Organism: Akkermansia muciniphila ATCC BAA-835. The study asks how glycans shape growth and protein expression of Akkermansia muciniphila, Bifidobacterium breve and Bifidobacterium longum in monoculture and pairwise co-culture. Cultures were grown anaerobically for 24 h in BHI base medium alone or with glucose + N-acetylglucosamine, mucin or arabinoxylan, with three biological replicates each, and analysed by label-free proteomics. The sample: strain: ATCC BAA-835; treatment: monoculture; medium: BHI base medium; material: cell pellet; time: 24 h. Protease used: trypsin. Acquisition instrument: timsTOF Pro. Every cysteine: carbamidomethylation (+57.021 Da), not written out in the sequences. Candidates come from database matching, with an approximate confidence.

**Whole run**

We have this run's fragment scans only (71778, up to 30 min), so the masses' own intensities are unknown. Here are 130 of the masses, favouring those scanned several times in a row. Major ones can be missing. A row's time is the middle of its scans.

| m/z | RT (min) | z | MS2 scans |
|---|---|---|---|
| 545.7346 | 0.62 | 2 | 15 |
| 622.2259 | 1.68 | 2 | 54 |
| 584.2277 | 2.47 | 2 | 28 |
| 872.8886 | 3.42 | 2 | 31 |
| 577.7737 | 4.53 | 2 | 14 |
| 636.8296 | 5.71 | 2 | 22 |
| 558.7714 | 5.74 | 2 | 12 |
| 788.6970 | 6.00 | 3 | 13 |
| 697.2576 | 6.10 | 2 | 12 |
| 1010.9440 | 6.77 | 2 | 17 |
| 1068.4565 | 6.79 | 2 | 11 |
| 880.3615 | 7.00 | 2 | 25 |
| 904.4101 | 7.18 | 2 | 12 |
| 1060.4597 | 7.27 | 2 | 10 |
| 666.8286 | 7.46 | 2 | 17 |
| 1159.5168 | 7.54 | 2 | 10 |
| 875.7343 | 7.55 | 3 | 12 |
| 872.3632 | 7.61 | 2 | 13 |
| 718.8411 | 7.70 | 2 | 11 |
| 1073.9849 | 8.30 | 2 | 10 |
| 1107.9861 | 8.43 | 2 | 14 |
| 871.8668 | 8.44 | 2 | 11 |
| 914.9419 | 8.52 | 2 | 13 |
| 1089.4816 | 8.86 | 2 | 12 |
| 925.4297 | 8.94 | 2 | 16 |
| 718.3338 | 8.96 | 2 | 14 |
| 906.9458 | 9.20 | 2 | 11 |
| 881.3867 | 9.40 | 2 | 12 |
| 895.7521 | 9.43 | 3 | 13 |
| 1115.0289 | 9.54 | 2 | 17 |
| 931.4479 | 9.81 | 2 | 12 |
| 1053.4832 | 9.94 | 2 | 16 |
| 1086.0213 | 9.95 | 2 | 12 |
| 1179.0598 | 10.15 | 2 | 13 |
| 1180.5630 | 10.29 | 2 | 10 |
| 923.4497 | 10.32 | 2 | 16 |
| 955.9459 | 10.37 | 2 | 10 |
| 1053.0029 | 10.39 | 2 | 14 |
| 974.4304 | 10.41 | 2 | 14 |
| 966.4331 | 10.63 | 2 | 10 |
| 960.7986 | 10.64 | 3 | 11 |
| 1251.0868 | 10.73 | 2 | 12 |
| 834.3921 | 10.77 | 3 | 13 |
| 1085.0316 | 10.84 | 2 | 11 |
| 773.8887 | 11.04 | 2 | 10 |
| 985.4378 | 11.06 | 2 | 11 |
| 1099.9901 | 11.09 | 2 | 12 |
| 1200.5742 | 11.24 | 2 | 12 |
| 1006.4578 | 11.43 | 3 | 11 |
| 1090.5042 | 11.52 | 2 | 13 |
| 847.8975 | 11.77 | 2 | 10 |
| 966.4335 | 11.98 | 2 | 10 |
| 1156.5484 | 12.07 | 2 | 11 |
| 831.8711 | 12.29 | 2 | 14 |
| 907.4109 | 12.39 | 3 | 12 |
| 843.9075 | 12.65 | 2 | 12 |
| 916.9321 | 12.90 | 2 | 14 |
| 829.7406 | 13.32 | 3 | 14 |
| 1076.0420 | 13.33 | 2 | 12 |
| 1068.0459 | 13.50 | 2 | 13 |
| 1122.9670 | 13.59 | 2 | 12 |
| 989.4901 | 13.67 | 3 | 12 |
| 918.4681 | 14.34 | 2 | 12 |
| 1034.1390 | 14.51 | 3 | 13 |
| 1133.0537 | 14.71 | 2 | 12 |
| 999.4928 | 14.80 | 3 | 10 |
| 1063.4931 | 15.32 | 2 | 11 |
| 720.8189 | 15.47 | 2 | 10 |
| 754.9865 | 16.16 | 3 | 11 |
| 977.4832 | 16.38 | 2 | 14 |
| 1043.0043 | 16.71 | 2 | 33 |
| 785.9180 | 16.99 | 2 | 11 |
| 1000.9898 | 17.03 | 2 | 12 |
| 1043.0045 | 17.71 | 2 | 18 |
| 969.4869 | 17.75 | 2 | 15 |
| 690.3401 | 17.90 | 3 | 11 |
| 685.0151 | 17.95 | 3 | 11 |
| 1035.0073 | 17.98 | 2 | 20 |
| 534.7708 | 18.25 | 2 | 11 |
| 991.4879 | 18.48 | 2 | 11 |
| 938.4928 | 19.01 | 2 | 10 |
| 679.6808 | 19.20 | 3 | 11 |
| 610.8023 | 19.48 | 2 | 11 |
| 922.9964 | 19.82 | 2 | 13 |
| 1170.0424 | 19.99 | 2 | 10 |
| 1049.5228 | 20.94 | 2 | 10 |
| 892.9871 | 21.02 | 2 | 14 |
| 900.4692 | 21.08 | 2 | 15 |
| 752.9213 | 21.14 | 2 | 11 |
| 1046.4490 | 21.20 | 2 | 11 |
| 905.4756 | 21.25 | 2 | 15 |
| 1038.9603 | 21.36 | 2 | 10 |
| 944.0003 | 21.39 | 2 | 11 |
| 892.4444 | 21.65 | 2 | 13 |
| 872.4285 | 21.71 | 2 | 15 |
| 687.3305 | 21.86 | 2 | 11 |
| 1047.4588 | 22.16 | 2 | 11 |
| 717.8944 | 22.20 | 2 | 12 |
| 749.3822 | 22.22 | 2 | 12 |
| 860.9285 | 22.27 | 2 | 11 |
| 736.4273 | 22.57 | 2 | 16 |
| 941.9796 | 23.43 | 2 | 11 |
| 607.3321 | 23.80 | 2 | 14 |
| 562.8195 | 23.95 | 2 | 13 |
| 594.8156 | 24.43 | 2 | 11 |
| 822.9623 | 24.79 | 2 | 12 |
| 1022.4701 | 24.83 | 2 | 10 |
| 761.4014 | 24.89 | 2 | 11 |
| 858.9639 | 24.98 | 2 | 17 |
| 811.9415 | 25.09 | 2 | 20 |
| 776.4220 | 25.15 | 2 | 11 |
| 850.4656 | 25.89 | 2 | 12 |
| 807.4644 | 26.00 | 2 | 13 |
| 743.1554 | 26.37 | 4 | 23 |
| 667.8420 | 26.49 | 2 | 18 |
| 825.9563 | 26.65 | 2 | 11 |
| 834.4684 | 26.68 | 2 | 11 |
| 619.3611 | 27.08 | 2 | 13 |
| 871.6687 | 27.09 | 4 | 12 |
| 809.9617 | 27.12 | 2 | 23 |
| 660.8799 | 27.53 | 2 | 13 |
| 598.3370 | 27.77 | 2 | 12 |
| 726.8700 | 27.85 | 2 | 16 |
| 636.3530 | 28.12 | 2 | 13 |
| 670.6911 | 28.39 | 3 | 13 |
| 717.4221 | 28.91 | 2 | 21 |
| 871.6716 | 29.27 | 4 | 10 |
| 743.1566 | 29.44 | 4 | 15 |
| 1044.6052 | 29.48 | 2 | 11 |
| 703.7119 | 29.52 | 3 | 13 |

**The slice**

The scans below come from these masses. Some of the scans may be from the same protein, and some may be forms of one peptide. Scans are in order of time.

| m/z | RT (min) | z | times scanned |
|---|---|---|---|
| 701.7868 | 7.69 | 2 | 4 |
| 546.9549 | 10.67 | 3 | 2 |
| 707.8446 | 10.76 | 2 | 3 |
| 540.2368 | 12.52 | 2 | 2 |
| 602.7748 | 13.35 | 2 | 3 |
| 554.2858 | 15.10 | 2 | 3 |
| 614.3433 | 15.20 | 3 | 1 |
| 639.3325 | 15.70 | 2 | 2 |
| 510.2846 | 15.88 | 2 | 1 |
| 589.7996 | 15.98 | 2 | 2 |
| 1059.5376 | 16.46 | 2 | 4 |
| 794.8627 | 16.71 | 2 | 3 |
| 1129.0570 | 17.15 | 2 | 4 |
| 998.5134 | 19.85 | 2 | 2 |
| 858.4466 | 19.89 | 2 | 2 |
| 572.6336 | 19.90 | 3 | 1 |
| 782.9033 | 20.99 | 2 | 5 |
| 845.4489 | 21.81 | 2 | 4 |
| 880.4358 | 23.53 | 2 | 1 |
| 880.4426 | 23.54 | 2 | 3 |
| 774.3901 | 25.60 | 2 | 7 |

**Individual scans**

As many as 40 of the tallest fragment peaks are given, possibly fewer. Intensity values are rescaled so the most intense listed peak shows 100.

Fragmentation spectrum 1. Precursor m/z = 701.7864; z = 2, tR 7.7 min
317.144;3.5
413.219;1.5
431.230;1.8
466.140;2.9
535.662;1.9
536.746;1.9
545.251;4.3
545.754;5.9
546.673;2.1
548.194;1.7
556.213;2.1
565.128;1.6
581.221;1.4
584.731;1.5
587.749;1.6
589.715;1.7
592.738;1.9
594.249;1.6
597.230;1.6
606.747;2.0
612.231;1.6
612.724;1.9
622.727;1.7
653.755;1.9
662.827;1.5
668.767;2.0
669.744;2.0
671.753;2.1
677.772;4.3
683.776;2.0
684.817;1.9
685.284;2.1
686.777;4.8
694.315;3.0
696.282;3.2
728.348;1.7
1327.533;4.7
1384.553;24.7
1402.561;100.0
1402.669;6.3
Top candidate: not identified

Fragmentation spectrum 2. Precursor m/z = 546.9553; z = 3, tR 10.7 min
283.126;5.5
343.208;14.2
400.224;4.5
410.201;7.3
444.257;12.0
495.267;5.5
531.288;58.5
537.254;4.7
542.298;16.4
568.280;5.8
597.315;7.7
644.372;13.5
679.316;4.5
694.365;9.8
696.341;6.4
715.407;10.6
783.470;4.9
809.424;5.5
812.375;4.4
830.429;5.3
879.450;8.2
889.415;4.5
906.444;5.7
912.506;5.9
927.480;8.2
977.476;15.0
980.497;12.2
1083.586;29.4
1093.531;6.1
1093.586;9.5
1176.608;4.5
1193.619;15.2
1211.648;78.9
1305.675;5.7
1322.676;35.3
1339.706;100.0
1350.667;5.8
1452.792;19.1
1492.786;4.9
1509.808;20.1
Top candidate: EGIQQRPDALSTPAR - confident
Fragment matches:
343.208	y3
410.201	b4-H2O
444.257	y4
531.288	y5
542.298	y10^2
644.372	y6
694.365	b6-H2O
715.407	y7
809.424	b7
830.429	y8
906.444	b8-H2O
927.480	y9
977.476	b9-H2O
1083.586	y10
1211.648	y11
1322.676	y12-NH3
1339.706	y12
1452.792	y13
1492.786	y14-NH3
1509.808	y14

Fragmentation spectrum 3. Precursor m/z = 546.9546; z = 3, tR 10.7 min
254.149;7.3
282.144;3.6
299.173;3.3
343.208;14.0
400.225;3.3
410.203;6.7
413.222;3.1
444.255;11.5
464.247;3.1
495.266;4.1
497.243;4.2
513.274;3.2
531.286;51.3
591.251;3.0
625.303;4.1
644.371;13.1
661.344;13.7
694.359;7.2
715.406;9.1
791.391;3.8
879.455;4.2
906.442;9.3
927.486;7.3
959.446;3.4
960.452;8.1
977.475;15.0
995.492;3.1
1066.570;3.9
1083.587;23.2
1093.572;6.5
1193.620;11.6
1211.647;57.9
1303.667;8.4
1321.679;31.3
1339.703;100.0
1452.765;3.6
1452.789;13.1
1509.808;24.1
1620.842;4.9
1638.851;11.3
The same precursor as scan 2 and at about the same time. The peaks in common include scan 2's y6, y7, y9, y10, y11, y12, y13 and y14.
Top candidate: EGIQQRPDALSTPAR - confident
Fragment matches:
282.144	b3-H2O
343.208	y3
410.203	b4-H2O
413.222	internal QQR
444.255	y4
464.247	y9^2
497.243	internal QRPD
513.274	y5-H2O
531.286	y5
644.371	y6
661.344	y12-H2O^2
694.359	b6-H2O
715.406	y7
906.442	b8-H2O
927.486	y9
977.475	b9-H2O
995.492	b9
1066.570	y10-NH3
1083.587	y10
1211.647	y11
1339.703	y12
1452.789	y13
1509.808	y14
1638.851	p

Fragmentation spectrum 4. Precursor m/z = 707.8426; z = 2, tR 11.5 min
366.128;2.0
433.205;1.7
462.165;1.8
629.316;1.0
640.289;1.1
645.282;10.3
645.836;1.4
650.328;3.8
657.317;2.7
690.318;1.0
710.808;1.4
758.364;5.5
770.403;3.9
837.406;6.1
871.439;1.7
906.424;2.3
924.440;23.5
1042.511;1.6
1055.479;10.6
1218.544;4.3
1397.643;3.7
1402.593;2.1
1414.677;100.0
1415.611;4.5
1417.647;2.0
Top candidate: DKEGNLLPDEER - confident
Fragment matches:
433.205	y3
640.289	b6-NH3
645.282	y5
650.328	y11^2
657.317	b6
758.364	y6
770.403	b7
871.439	y7
1042.511	y9
1414.677	p

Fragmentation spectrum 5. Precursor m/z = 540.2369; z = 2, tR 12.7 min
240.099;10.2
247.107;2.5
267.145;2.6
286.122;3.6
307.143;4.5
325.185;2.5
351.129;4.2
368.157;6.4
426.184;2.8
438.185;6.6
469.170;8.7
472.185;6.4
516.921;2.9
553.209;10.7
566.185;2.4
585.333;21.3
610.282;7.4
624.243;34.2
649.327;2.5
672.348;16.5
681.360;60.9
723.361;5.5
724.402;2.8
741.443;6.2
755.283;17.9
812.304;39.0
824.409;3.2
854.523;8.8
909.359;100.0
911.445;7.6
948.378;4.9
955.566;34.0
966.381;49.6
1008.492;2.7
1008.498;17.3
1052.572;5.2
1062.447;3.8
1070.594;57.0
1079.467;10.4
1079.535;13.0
Top candidate: no confident match

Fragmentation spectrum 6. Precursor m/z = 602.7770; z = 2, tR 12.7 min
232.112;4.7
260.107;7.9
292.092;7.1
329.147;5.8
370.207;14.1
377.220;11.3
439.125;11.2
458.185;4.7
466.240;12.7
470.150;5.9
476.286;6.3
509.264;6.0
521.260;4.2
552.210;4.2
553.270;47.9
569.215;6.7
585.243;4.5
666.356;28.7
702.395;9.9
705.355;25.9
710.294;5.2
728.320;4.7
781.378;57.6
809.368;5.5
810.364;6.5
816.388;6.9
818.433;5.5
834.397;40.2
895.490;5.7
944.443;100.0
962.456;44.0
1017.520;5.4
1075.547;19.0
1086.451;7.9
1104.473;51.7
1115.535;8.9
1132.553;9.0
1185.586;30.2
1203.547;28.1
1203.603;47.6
Top candidate: VCYDLSYQR at M+1 - confident
Fragment matches:
232.112	a2
260.107	b2
439.125	internal CYD
466.240	y3
552.210	internal CYDL
553.270	y4
666.356	y5
781.378	y6
944.443	y7
1086.451	y8-H2O
1104.473	y8
1203.547	p

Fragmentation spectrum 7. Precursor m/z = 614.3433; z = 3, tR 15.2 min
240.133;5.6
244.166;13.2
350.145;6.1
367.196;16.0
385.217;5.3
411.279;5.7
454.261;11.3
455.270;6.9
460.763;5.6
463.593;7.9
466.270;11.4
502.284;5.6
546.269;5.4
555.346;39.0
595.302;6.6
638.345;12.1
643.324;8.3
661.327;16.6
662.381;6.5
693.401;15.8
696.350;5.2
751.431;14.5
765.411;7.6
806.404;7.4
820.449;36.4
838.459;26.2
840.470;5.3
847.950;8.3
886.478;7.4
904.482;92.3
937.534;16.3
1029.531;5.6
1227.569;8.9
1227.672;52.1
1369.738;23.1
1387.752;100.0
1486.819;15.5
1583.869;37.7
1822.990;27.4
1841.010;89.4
Top candidate: KEPVPSLSVPDHPLTPK - confident
Fragment matches:
240.133	b2-H2O
244.166	y2
350.145	internal PDH
454.261	b4
460.763	b9-NH3^2
502.284	y9^2
555.346	y5
638.345	b6
661.327	internal PDHPLT
751.431	b7
820.449	b8-H2O
838.459	b8
847.950	b16^2
886.478	y8-H2O
904.482	y8
937.534	b9
1369.738	y13-H2O
1387.752	y13
1486.819	y14
1583.869	y15
1841.010	p

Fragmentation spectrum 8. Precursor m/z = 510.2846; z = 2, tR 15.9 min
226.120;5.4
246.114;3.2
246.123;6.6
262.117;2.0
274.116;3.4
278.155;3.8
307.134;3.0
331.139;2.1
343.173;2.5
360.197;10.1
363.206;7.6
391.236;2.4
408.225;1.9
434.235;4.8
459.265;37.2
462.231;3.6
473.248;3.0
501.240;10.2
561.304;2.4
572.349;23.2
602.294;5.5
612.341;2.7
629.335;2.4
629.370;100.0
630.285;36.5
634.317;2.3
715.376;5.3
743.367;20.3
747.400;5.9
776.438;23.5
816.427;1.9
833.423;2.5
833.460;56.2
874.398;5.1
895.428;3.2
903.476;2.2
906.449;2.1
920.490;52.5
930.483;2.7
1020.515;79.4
Top candidate: VSGFGLVNAR - confident
Fragment matches:
226.120	b3-H2O
262.117	internal GFG
343.173	y3-NH3
360.197	y3
459.265	y4
561.304	b6
572.349	y5
612.341	y6-NH3
629.370	y6
776.438	y7
816.427	y8-NH3
833.460	y8
920.490	y9

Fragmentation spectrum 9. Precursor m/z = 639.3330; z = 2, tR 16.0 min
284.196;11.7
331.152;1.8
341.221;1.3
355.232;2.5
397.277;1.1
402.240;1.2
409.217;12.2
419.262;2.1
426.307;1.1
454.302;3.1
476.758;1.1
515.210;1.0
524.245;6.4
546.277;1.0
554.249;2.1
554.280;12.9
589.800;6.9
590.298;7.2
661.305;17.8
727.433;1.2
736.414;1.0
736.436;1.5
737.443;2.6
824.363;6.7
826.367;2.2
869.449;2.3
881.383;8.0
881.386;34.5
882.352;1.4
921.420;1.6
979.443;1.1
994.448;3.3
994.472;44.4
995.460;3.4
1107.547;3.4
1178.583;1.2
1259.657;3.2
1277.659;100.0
Top candidate: VAILGYHDFSR - confident
Fragment matches:
284.196	b3
331.152	y5^2
355.232	internal AILG
397.277	b4
409.217	y3
426.307	a5
454.302	b5
524.245	y4
554.280	y9^2
589.800	y10^2
590.298	y10^2 M+1
661.305	y5
736.414	b7-H2O
824.363	y6
869.449	b8
881.386	y7
994.472	y8
1107.547	y9
1178.583	y10
1277.659	p

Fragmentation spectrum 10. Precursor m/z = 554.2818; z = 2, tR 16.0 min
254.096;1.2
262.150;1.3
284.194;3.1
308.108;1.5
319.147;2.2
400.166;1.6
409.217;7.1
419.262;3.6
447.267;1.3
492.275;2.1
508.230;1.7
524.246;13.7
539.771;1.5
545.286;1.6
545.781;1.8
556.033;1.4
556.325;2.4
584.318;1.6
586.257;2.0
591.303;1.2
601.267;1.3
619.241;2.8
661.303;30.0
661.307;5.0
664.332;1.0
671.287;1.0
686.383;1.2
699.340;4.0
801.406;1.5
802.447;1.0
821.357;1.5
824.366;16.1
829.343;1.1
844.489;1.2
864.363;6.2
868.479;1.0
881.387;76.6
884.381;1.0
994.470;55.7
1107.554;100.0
Against scan 9, this peptide measures about 170.10 Da lighter. The peaks in common include that scan's y3, y4, y5, y6, y7 and y8. Shifted by that mass: that scan's b5 to 284.194 (b3 here), b8 to 699.340 (b6 here).
Top candidate: ILGYHDFSR - confident
Fragment matches:
262.150	y2
284.194	b3
409.217	y3
524.246	y4
556.325	a5
584.318	b5
661.307	y5
699.340	b6
824.366	y6
864.363	y7-NH3
881.387	y7
994.470	y8
1107.554	p

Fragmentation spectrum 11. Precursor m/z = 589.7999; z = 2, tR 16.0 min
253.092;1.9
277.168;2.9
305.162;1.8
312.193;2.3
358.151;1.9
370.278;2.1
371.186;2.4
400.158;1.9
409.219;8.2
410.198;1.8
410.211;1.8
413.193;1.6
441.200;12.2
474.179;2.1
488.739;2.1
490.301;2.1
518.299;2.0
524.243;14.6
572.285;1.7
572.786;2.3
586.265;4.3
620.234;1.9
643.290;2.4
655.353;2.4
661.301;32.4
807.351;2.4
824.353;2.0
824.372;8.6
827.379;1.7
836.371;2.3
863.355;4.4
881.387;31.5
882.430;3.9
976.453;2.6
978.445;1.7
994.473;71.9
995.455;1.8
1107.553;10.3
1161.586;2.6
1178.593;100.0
Relative to scan 10, this peptide measures about 71.04 Da heavier. The peaks in common include scan 10's y3, y4, y5, y6, y7 and y8. Shifted by that mass: that scan's b5 to 655.353 (b6 here).
Top candidate: AILGYHDFSR - confident
Fragment matches:
253.092	internal HD
358.151	internal GYH
400.158	internal HDF
409.219	y3
441.200	y7^2
488.739	y8-H2O^2
490.301	a5
518.299	b5
524.243	y4
643.290	y5-H2O
655.353	b6
661.301	y5
807.351	y6-NH3
824.372	y6
881.387	y7
976.453	y8-H2O
994.473	y8
1107.553	y9
1178.593	p

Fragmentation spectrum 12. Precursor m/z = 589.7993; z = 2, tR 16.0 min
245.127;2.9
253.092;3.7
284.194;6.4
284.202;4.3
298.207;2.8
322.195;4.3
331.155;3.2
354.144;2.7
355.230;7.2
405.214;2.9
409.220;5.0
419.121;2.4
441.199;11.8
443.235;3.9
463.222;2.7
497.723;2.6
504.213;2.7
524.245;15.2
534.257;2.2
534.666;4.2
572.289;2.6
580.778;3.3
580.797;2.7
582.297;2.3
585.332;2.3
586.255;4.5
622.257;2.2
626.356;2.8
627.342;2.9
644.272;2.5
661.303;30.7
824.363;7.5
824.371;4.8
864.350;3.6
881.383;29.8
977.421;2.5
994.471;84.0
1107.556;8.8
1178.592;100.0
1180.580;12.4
Same precursor as scan 11 and at about the same time. Recurring here: that scan's y3, y4, y5, y6, y7, y7^2, y8 and y9.
Top candidate: AILGYHDFSR - confident
Fragment matches:
245.127	y2-NH3
253.092	internal HD
284.194	internal ILG
298.207	b3
331.155	y5^2
355.230	b4
409.220	y3
441.199	y7^2
524.245	y4
580.797	p-H2O^2
644.272	y5-NH3
661.303	y5
824.371	y6
864.350	y7-NH3
881.383	y7
994.471	y8
1107.556	y9
1178.592	p

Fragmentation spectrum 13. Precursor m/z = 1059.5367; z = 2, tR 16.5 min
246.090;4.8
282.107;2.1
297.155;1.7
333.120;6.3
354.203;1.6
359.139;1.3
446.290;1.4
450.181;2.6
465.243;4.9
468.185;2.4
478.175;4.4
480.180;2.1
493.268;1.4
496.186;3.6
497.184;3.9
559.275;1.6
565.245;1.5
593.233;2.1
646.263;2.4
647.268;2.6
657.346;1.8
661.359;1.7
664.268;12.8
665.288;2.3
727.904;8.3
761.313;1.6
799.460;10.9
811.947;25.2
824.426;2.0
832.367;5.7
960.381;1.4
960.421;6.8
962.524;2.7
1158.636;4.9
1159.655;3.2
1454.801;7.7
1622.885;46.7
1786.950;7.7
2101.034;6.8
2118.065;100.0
Top candidate: MNSYPAPAQPVYPAANTVVK - confident
Fragment matches:
246.090	b2
297.155	internal PAQ
333.120	b3
446.290	y4
465.243	internal PAPAQ
478.175	b4-H2O
496.186	b4
565.245	a5
593.233	b5
646.263	b6-H2O
664.268	b6
727.904	y14^2
799.460	y8
811.947	y16^2
832.367	b8
960.421	b9
962.524	y9
1158.636	y11
1454.801	y14
1622.885	y16
2118.065	p

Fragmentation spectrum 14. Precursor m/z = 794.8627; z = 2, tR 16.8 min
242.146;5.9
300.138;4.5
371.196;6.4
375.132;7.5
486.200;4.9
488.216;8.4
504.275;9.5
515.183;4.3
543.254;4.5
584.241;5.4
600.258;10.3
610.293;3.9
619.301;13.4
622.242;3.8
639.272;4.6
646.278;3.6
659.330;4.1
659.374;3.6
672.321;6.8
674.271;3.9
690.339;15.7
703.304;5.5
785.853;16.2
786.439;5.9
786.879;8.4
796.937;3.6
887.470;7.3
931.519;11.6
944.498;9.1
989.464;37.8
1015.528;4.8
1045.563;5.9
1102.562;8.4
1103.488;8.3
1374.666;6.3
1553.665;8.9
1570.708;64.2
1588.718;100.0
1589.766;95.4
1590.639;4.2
Top candidate: no confident match

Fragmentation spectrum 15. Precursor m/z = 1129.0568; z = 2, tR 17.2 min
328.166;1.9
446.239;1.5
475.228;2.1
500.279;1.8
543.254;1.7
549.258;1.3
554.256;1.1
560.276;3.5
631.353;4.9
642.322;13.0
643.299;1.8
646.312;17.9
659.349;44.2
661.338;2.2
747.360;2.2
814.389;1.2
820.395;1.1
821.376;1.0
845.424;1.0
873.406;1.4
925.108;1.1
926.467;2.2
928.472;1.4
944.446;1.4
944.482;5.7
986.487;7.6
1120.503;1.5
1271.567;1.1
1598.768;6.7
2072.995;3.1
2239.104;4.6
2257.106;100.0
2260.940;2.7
Top candidate: ALNFNVPSTPETPAATPGNSSGK - probable
Fragment matches:
446.239	b4
475.228	internal NFNV
543.254	b5-NH3
549.258	y6
560.276	b5
631.353	a6
642.322	b6-NH3
646.312	y7
659.349	b6
747.360	y8
926.467	b9-H2O
944.482	b9
986.487	y11
1598.768	y17
2072.995	y21
2257.106	p

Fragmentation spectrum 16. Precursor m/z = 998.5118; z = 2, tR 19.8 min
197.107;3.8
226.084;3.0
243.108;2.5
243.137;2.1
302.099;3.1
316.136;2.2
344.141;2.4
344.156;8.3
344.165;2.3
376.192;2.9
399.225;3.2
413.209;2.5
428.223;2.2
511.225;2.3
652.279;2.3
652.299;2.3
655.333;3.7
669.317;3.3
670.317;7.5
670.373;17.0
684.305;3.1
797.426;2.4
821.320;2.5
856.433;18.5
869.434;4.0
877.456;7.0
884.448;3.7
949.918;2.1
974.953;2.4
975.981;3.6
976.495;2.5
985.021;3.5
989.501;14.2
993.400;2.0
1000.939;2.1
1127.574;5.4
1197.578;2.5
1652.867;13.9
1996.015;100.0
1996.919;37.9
Top candidate: NQTPDISISLAGEPSLEPK - probable
Fragment matches:
226.084	b2-NH3
243.108	b2
344.156	b3
652.299	b6-NH3
669.317	b6
670.373	y6
856.433	y8
869.434	b8
877.456	y17^2
989.501	p-H2O^2
1127.574	y11
1652.867	y16
1996.015	p

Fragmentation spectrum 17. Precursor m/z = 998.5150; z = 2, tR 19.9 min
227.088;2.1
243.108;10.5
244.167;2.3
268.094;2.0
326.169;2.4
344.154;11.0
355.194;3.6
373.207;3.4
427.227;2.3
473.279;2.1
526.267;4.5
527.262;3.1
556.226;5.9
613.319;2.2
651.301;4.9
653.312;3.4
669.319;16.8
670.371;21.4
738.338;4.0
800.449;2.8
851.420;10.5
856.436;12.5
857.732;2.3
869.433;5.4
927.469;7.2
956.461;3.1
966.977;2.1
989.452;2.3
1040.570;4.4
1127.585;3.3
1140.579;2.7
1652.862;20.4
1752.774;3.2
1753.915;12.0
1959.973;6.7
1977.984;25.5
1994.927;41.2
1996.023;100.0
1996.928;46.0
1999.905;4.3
The same precursor as scan 16 and at about the same time. Shared peaks include scan 16's b2, b3, b6, b8, y6, y8, y11 and y16.
Top candidate: NQTPDISISLAGEPSLEPK - confident
Fragment matches:
243.108	b2
244.167	y2
326.169	internal PDI
344.154	b3
355.194	y3-H2O
373.207	y3
556.226	b5
613.319	internal PDISIS
651.301	b6-H2O
669.319	b6
670.371	y6
738.338	b7-H2O
851.420	b8-H2O
856.436	y8
869.433	b8
927.469	y9
956.461	b9
1040.570	y10
1127.585	y11
1140.579	b11
1652.862	y16
1753.915	y17
1996.023	p

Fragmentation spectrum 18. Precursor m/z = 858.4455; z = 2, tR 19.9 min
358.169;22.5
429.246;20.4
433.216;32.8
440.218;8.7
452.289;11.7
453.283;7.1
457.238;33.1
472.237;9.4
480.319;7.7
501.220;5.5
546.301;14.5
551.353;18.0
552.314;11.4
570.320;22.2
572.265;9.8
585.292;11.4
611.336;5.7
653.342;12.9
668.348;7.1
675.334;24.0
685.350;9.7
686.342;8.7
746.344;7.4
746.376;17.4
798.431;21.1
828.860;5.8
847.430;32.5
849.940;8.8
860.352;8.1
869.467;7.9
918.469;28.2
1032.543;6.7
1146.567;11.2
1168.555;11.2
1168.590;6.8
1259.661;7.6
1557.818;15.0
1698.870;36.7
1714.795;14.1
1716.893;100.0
Top candidate: GTQAVLDLATAEIGNSR - confident
Fragment matches:
358.169	b4
429.246	a5
433.216	y4
440.218	b5-NH3
457.238	b5
546.301	y5
552.314	b6-H2O
570.320	b6
675.334	y6
685.350	b7
746.376	y7
798.431	b8
847.430	y8
849.940	p-NH3^2
869.467	b9
918.469	y9
1146.567	y11
1259.661	y12
1557.818	y15

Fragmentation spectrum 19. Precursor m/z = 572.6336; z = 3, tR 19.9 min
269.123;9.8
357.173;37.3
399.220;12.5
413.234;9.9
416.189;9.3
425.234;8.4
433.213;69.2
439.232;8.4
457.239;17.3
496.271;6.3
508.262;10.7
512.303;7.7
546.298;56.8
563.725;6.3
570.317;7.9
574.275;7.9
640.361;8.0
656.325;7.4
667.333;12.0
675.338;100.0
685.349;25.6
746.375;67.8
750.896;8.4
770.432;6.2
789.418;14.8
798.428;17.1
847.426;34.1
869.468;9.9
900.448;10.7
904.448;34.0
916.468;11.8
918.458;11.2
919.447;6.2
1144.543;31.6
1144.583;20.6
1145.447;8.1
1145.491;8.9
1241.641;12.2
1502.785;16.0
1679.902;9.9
Same neutral mass as scan 18, at another charge and at about the same time. Recurring here: that scan's b8, b9, y4, y5, y6, y7, y8 and y9.
Top candidate: GTQAVLDLATAEIGNSR - confident
Fragment matches:
269.123	b3-H2O
399.220	internal AVLD
413.234	internal LDLA
416.189	y4-NH3
433.213	y4
439.232	b5-H2O
457.239	b5
546.298	y5
570.317	b6
667.333	b7-H2O
675.338	y6
685.349	b7
746.375	y7
770.432	a8
798.428	b8
847.426	y8
869.468	b9
900.448	y9-H2O
918.458	y9
1241.641	y12-H2O
Further peaks fit a co-eluting peptide: AGIDIDAFAPR [z=2] - b4 357.173, b7 656.325, y7 789.418, y8 904.448

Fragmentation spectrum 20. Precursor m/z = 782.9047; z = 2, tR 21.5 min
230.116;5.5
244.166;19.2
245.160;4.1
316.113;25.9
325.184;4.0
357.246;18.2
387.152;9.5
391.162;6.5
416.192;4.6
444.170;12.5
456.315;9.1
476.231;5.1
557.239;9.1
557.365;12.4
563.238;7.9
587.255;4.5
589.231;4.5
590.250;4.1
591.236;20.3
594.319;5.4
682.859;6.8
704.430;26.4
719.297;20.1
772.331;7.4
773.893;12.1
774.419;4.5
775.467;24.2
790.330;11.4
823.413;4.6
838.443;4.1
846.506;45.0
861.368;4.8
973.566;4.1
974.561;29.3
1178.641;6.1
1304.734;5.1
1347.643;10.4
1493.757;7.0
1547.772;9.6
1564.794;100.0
Top candidate: AEDAGFQAAFTVIPK - confident
Fragment matches:
244.166	y2
316.113	b3
357.246	y3
387.152	b4
391.162	internal DAGF
444.170	b5
456.315	y4
557.365	y5
591.236	b6
682.859	y13^2
704.430	y6
719.297	b7
772.331	b8-H2O
773.893	p-H2O^2
775.467	y7
790.330	b8
846.506	y8
861.368	b9
974.561	y9
1178.641	y11
1493.757	y14
1564.794	p

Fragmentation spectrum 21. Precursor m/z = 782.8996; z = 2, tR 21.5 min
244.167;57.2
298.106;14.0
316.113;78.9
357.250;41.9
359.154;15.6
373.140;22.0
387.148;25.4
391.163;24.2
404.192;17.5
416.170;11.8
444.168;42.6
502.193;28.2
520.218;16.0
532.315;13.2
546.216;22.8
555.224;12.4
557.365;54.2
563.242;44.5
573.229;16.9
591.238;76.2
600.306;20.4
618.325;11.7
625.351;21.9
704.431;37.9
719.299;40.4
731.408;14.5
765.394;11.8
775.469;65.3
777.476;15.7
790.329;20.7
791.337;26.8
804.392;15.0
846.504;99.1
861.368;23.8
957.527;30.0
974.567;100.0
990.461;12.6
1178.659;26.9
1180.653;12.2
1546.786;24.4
The same precursor as scan 20 and at about the same time. Shared peaks include that scan's y2, y3, y5, y6, y7, y8, y9 and y11.
Top candidate: AEDAGFQAAFTVIPK - confident
Fragment matches:
244.167	y2
298.106	b3-H2O
316.113	b3
357.250	y3
359.154	a4
387.148	b4
391.163	internal DAGF
404.192	internal AGFQ
444.168	b5
557.365	y5
563.242	a6
573.229	b6-H2O
591.238	b6
625.351	y12^2
704.431	y6
719.299	b7
775.469	y7
790.329	b8
846.504	y8
861.368	b9
957.527	y9-NH3
974.567	y9
1178.659	y11

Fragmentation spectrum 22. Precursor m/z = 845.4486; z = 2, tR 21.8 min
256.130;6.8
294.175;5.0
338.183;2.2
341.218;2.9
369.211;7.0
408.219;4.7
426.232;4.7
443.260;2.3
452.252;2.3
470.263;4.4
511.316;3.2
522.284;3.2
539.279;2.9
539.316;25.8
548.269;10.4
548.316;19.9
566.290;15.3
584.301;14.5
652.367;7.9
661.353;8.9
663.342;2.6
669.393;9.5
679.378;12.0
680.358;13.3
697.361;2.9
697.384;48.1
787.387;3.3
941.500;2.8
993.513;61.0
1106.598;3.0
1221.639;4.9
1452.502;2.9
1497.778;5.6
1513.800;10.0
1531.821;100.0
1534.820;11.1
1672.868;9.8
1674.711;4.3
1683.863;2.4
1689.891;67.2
Top candidate: SAPITNIPFSNPLYR - confident
Fragment matches:
256.130	b3
338.183	y2
341.218	a4
369.211	b4
426.232	internal PITN
452.252	b5-H2O
470.263	b5
539.316	internal PITNI
548.316	y4
566.290	b6-H2O
584.301	b6
661.353	y11^2
669.393	a7
679.378	b7-H2O
680.358	b7-NH3
697.384	b7
941.500	b9
993.513	y8
1106.598	y9
1221.639	b12-H2O
1497.778	b14-H2O
1513.800	y13-H2O
1531.821	y13
1689.891	p

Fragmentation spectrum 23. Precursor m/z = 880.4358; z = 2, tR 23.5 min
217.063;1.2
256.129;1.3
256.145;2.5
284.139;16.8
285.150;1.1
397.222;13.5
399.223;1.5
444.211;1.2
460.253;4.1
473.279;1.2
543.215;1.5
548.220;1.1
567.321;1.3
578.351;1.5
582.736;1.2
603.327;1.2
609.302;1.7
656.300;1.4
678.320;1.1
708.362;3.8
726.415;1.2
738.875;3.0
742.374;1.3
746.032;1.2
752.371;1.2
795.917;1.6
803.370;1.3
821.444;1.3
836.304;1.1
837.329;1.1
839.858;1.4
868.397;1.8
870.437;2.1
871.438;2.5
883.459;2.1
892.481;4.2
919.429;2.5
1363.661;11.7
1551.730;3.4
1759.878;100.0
Top candidate: PWIPDQMAIFTPSTR - probable
Fragment matches:
256.145	a2
284.139	b2
397.222	b3
460.253	y4
609.302	b5
656.300	internal PDQMAI
708.362	y6
738.875	y13^2
821.444	y7
868.397	b7
871.438	p-H2O^2
892.481	y8
1363.661	y12
1759.878	p

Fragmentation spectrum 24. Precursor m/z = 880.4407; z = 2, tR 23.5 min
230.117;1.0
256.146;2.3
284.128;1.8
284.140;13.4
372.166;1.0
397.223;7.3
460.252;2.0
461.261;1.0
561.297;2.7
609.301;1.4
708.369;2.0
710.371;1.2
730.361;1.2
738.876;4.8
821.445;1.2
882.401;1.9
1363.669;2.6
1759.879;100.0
Same precursor as scan 23 and at about the same time. Recurring here: that scan's b2, b3, b5, y4, y6, y7, y12 and y13^2.
Top candidate: PWIPDQMAIFTPSTR - confident
Fragment matches:
256.146	a2
284.140	b2
397.223	b3
460.252	y4
561.297	y5
609.301	b5
708.369	y6
730.361	y13-NH3^2
738.876	y13^2
821.445	y7
1363.669	y12
1759.879	p

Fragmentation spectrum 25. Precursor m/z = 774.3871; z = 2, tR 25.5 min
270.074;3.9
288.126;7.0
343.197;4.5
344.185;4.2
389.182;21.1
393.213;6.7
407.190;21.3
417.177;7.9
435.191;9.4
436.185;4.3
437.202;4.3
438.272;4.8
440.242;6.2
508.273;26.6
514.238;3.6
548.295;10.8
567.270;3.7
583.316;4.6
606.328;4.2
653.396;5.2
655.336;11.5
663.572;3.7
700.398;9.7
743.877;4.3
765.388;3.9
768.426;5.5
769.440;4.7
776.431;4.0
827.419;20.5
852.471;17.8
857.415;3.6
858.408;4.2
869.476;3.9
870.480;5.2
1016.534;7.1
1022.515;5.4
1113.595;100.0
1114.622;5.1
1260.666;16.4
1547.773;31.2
Top candidate: ETGFPFTIFPYTK - confident
Fragment matches:
393.213	y3-H2O
407.190	a4
417.177	b4-H2O
435.191	b4
508.273	y4
514.238	b5-H2O
548.295	y9-H2O^2
606.328	internal PFTIF
655.336	y5
765.388	p-H2O^2
768.426	y6
869.476	y7
1016.534	y8
1022.515	b9-H2O
1113.595	y9
1260.666	y10
1547.773	p

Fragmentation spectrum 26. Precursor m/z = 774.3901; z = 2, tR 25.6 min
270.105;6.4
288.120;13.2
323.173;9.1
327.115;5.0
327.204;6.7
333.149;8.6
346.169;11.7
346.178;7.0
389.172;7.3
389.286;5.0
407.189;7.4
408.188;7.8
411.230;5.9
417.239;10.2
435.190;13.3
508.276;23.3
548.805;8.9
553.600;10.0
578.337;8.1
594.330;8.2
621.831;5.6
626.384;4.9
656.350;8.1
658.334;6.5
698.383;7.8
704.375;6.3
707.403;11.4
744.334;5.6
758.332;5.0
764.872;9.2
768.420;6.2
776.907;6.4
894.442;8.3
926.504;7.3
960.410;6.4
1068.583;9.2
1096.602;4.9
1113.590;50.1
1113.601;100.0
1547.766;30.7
The same precursor as scan 25 and at about the same time. Recurring here: scan 25's b4, y4, y6 and y9.
Top candidate: ETGFPFTIFPYTK - probable
Fragment matches:
270.105	b3-H2O
288.120	b3
346.178	internal PFT
411.230	y3
435.190	b4
508.276	y4
621.831	y10-H2O^2
768.420	y6
1113.601	y9

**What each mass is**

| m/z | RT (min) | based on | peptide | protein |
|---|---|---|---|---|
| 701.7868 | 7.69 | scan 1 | no label | - |
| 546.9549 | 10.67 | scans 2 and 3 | EGIQQRPDALSTPAR | Sugar transferase (B2UPB8) |
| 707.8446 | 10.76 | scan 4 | DKEGNLLPDEER | Sugar transferase (B2UPB8) |
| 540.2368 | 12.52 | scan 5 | no label | - |
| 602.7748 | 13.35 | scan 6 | VCYDLSYQR at M+1 | Sugar transferase (B2UPB8) |
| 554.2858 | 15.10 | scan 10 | ILGYHDFSR | Polysaccharide deacetylase (B2ULZ2) |
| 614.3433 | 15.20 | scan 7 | KEPVPSLSVPDHPLTPK | Sugar transferase (B2UPB8) |
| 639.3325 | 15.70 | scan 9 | VAILGYHDFSR | Polysaccharide deacetylase (B2ULZ2) |
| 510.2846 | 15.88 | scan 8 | VSGFGLVNAR | Polysaccharide deacetylase (B2ULZ2) |
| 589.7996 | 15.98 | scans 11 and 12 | AILGYHDFSR | Polysaccharide deacetylase (B2ULZ2) |
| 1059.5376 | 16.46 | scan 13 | MNSYPAPAQPVYPAANTVVK | Polysaccharide deacetylase (B2ULZ2) |
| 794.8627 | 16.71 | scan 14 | no label | - |
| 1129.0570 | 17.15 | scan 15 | ALNFNVPSTPETPAATPGNSSGK | Polysaccharide deacetylase (B2ULZ2) |
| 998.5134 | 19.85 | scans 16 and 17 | NQTPDISISLAGEPSLEPK | Polysaccharide deacetylase (B2ULZ2) |
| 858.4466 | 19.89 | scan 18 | GTQAVLDLATAEIGNSR | Polysaccharide deacetylase (B2ULZ2) |
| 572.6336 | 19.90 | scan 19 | GTQAVLDLATAEIGNSR | Polysaccharide deacetylase (B2ULZ2) |
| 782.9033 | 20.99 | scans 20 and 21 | AEDAGFQAAFTVIPK | Polysaccharide deacetylase (B2ULZ2) |
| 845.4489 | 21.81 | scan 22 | SAPITNIPFSNPLYR | Sugar transferase (B2UPB8) |
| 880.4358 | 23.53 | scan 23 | PWIPDQMAIFTPSTR | Sugar transferase (B2UPB8) |
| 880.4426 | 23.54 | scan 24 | PWIPDQMAIFTPSTR | Sugar transferase (B2UPB8) |
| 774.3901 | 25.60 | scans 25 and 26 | ETGFPFTIFPYTK | Polysaccharide deacetylase (B2ULZ2) |

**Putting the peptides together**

- Scans 2, 3, 4, 6, 7, 22, 23 and 24: 6 peptides of Sugar transferase (Amuc_2080, B2UPB8). These scans cover residues 2-16, 87-98, 132-146, 174-182, 204-218 and 243-259 of its 282 residues.
- Scans 8, 9, 10, 11, 12, 13, 15, 16, 17, 18, 19, 20, 21, 25 and 26: 10 peptides of Polysaccharide deacetylase (Amuc_1616, B2ULZ2). These scans cover residues 130-140, 210-222, 266-282, 312-326, 353-375, 377-415 and 421-430 of its 488 residues.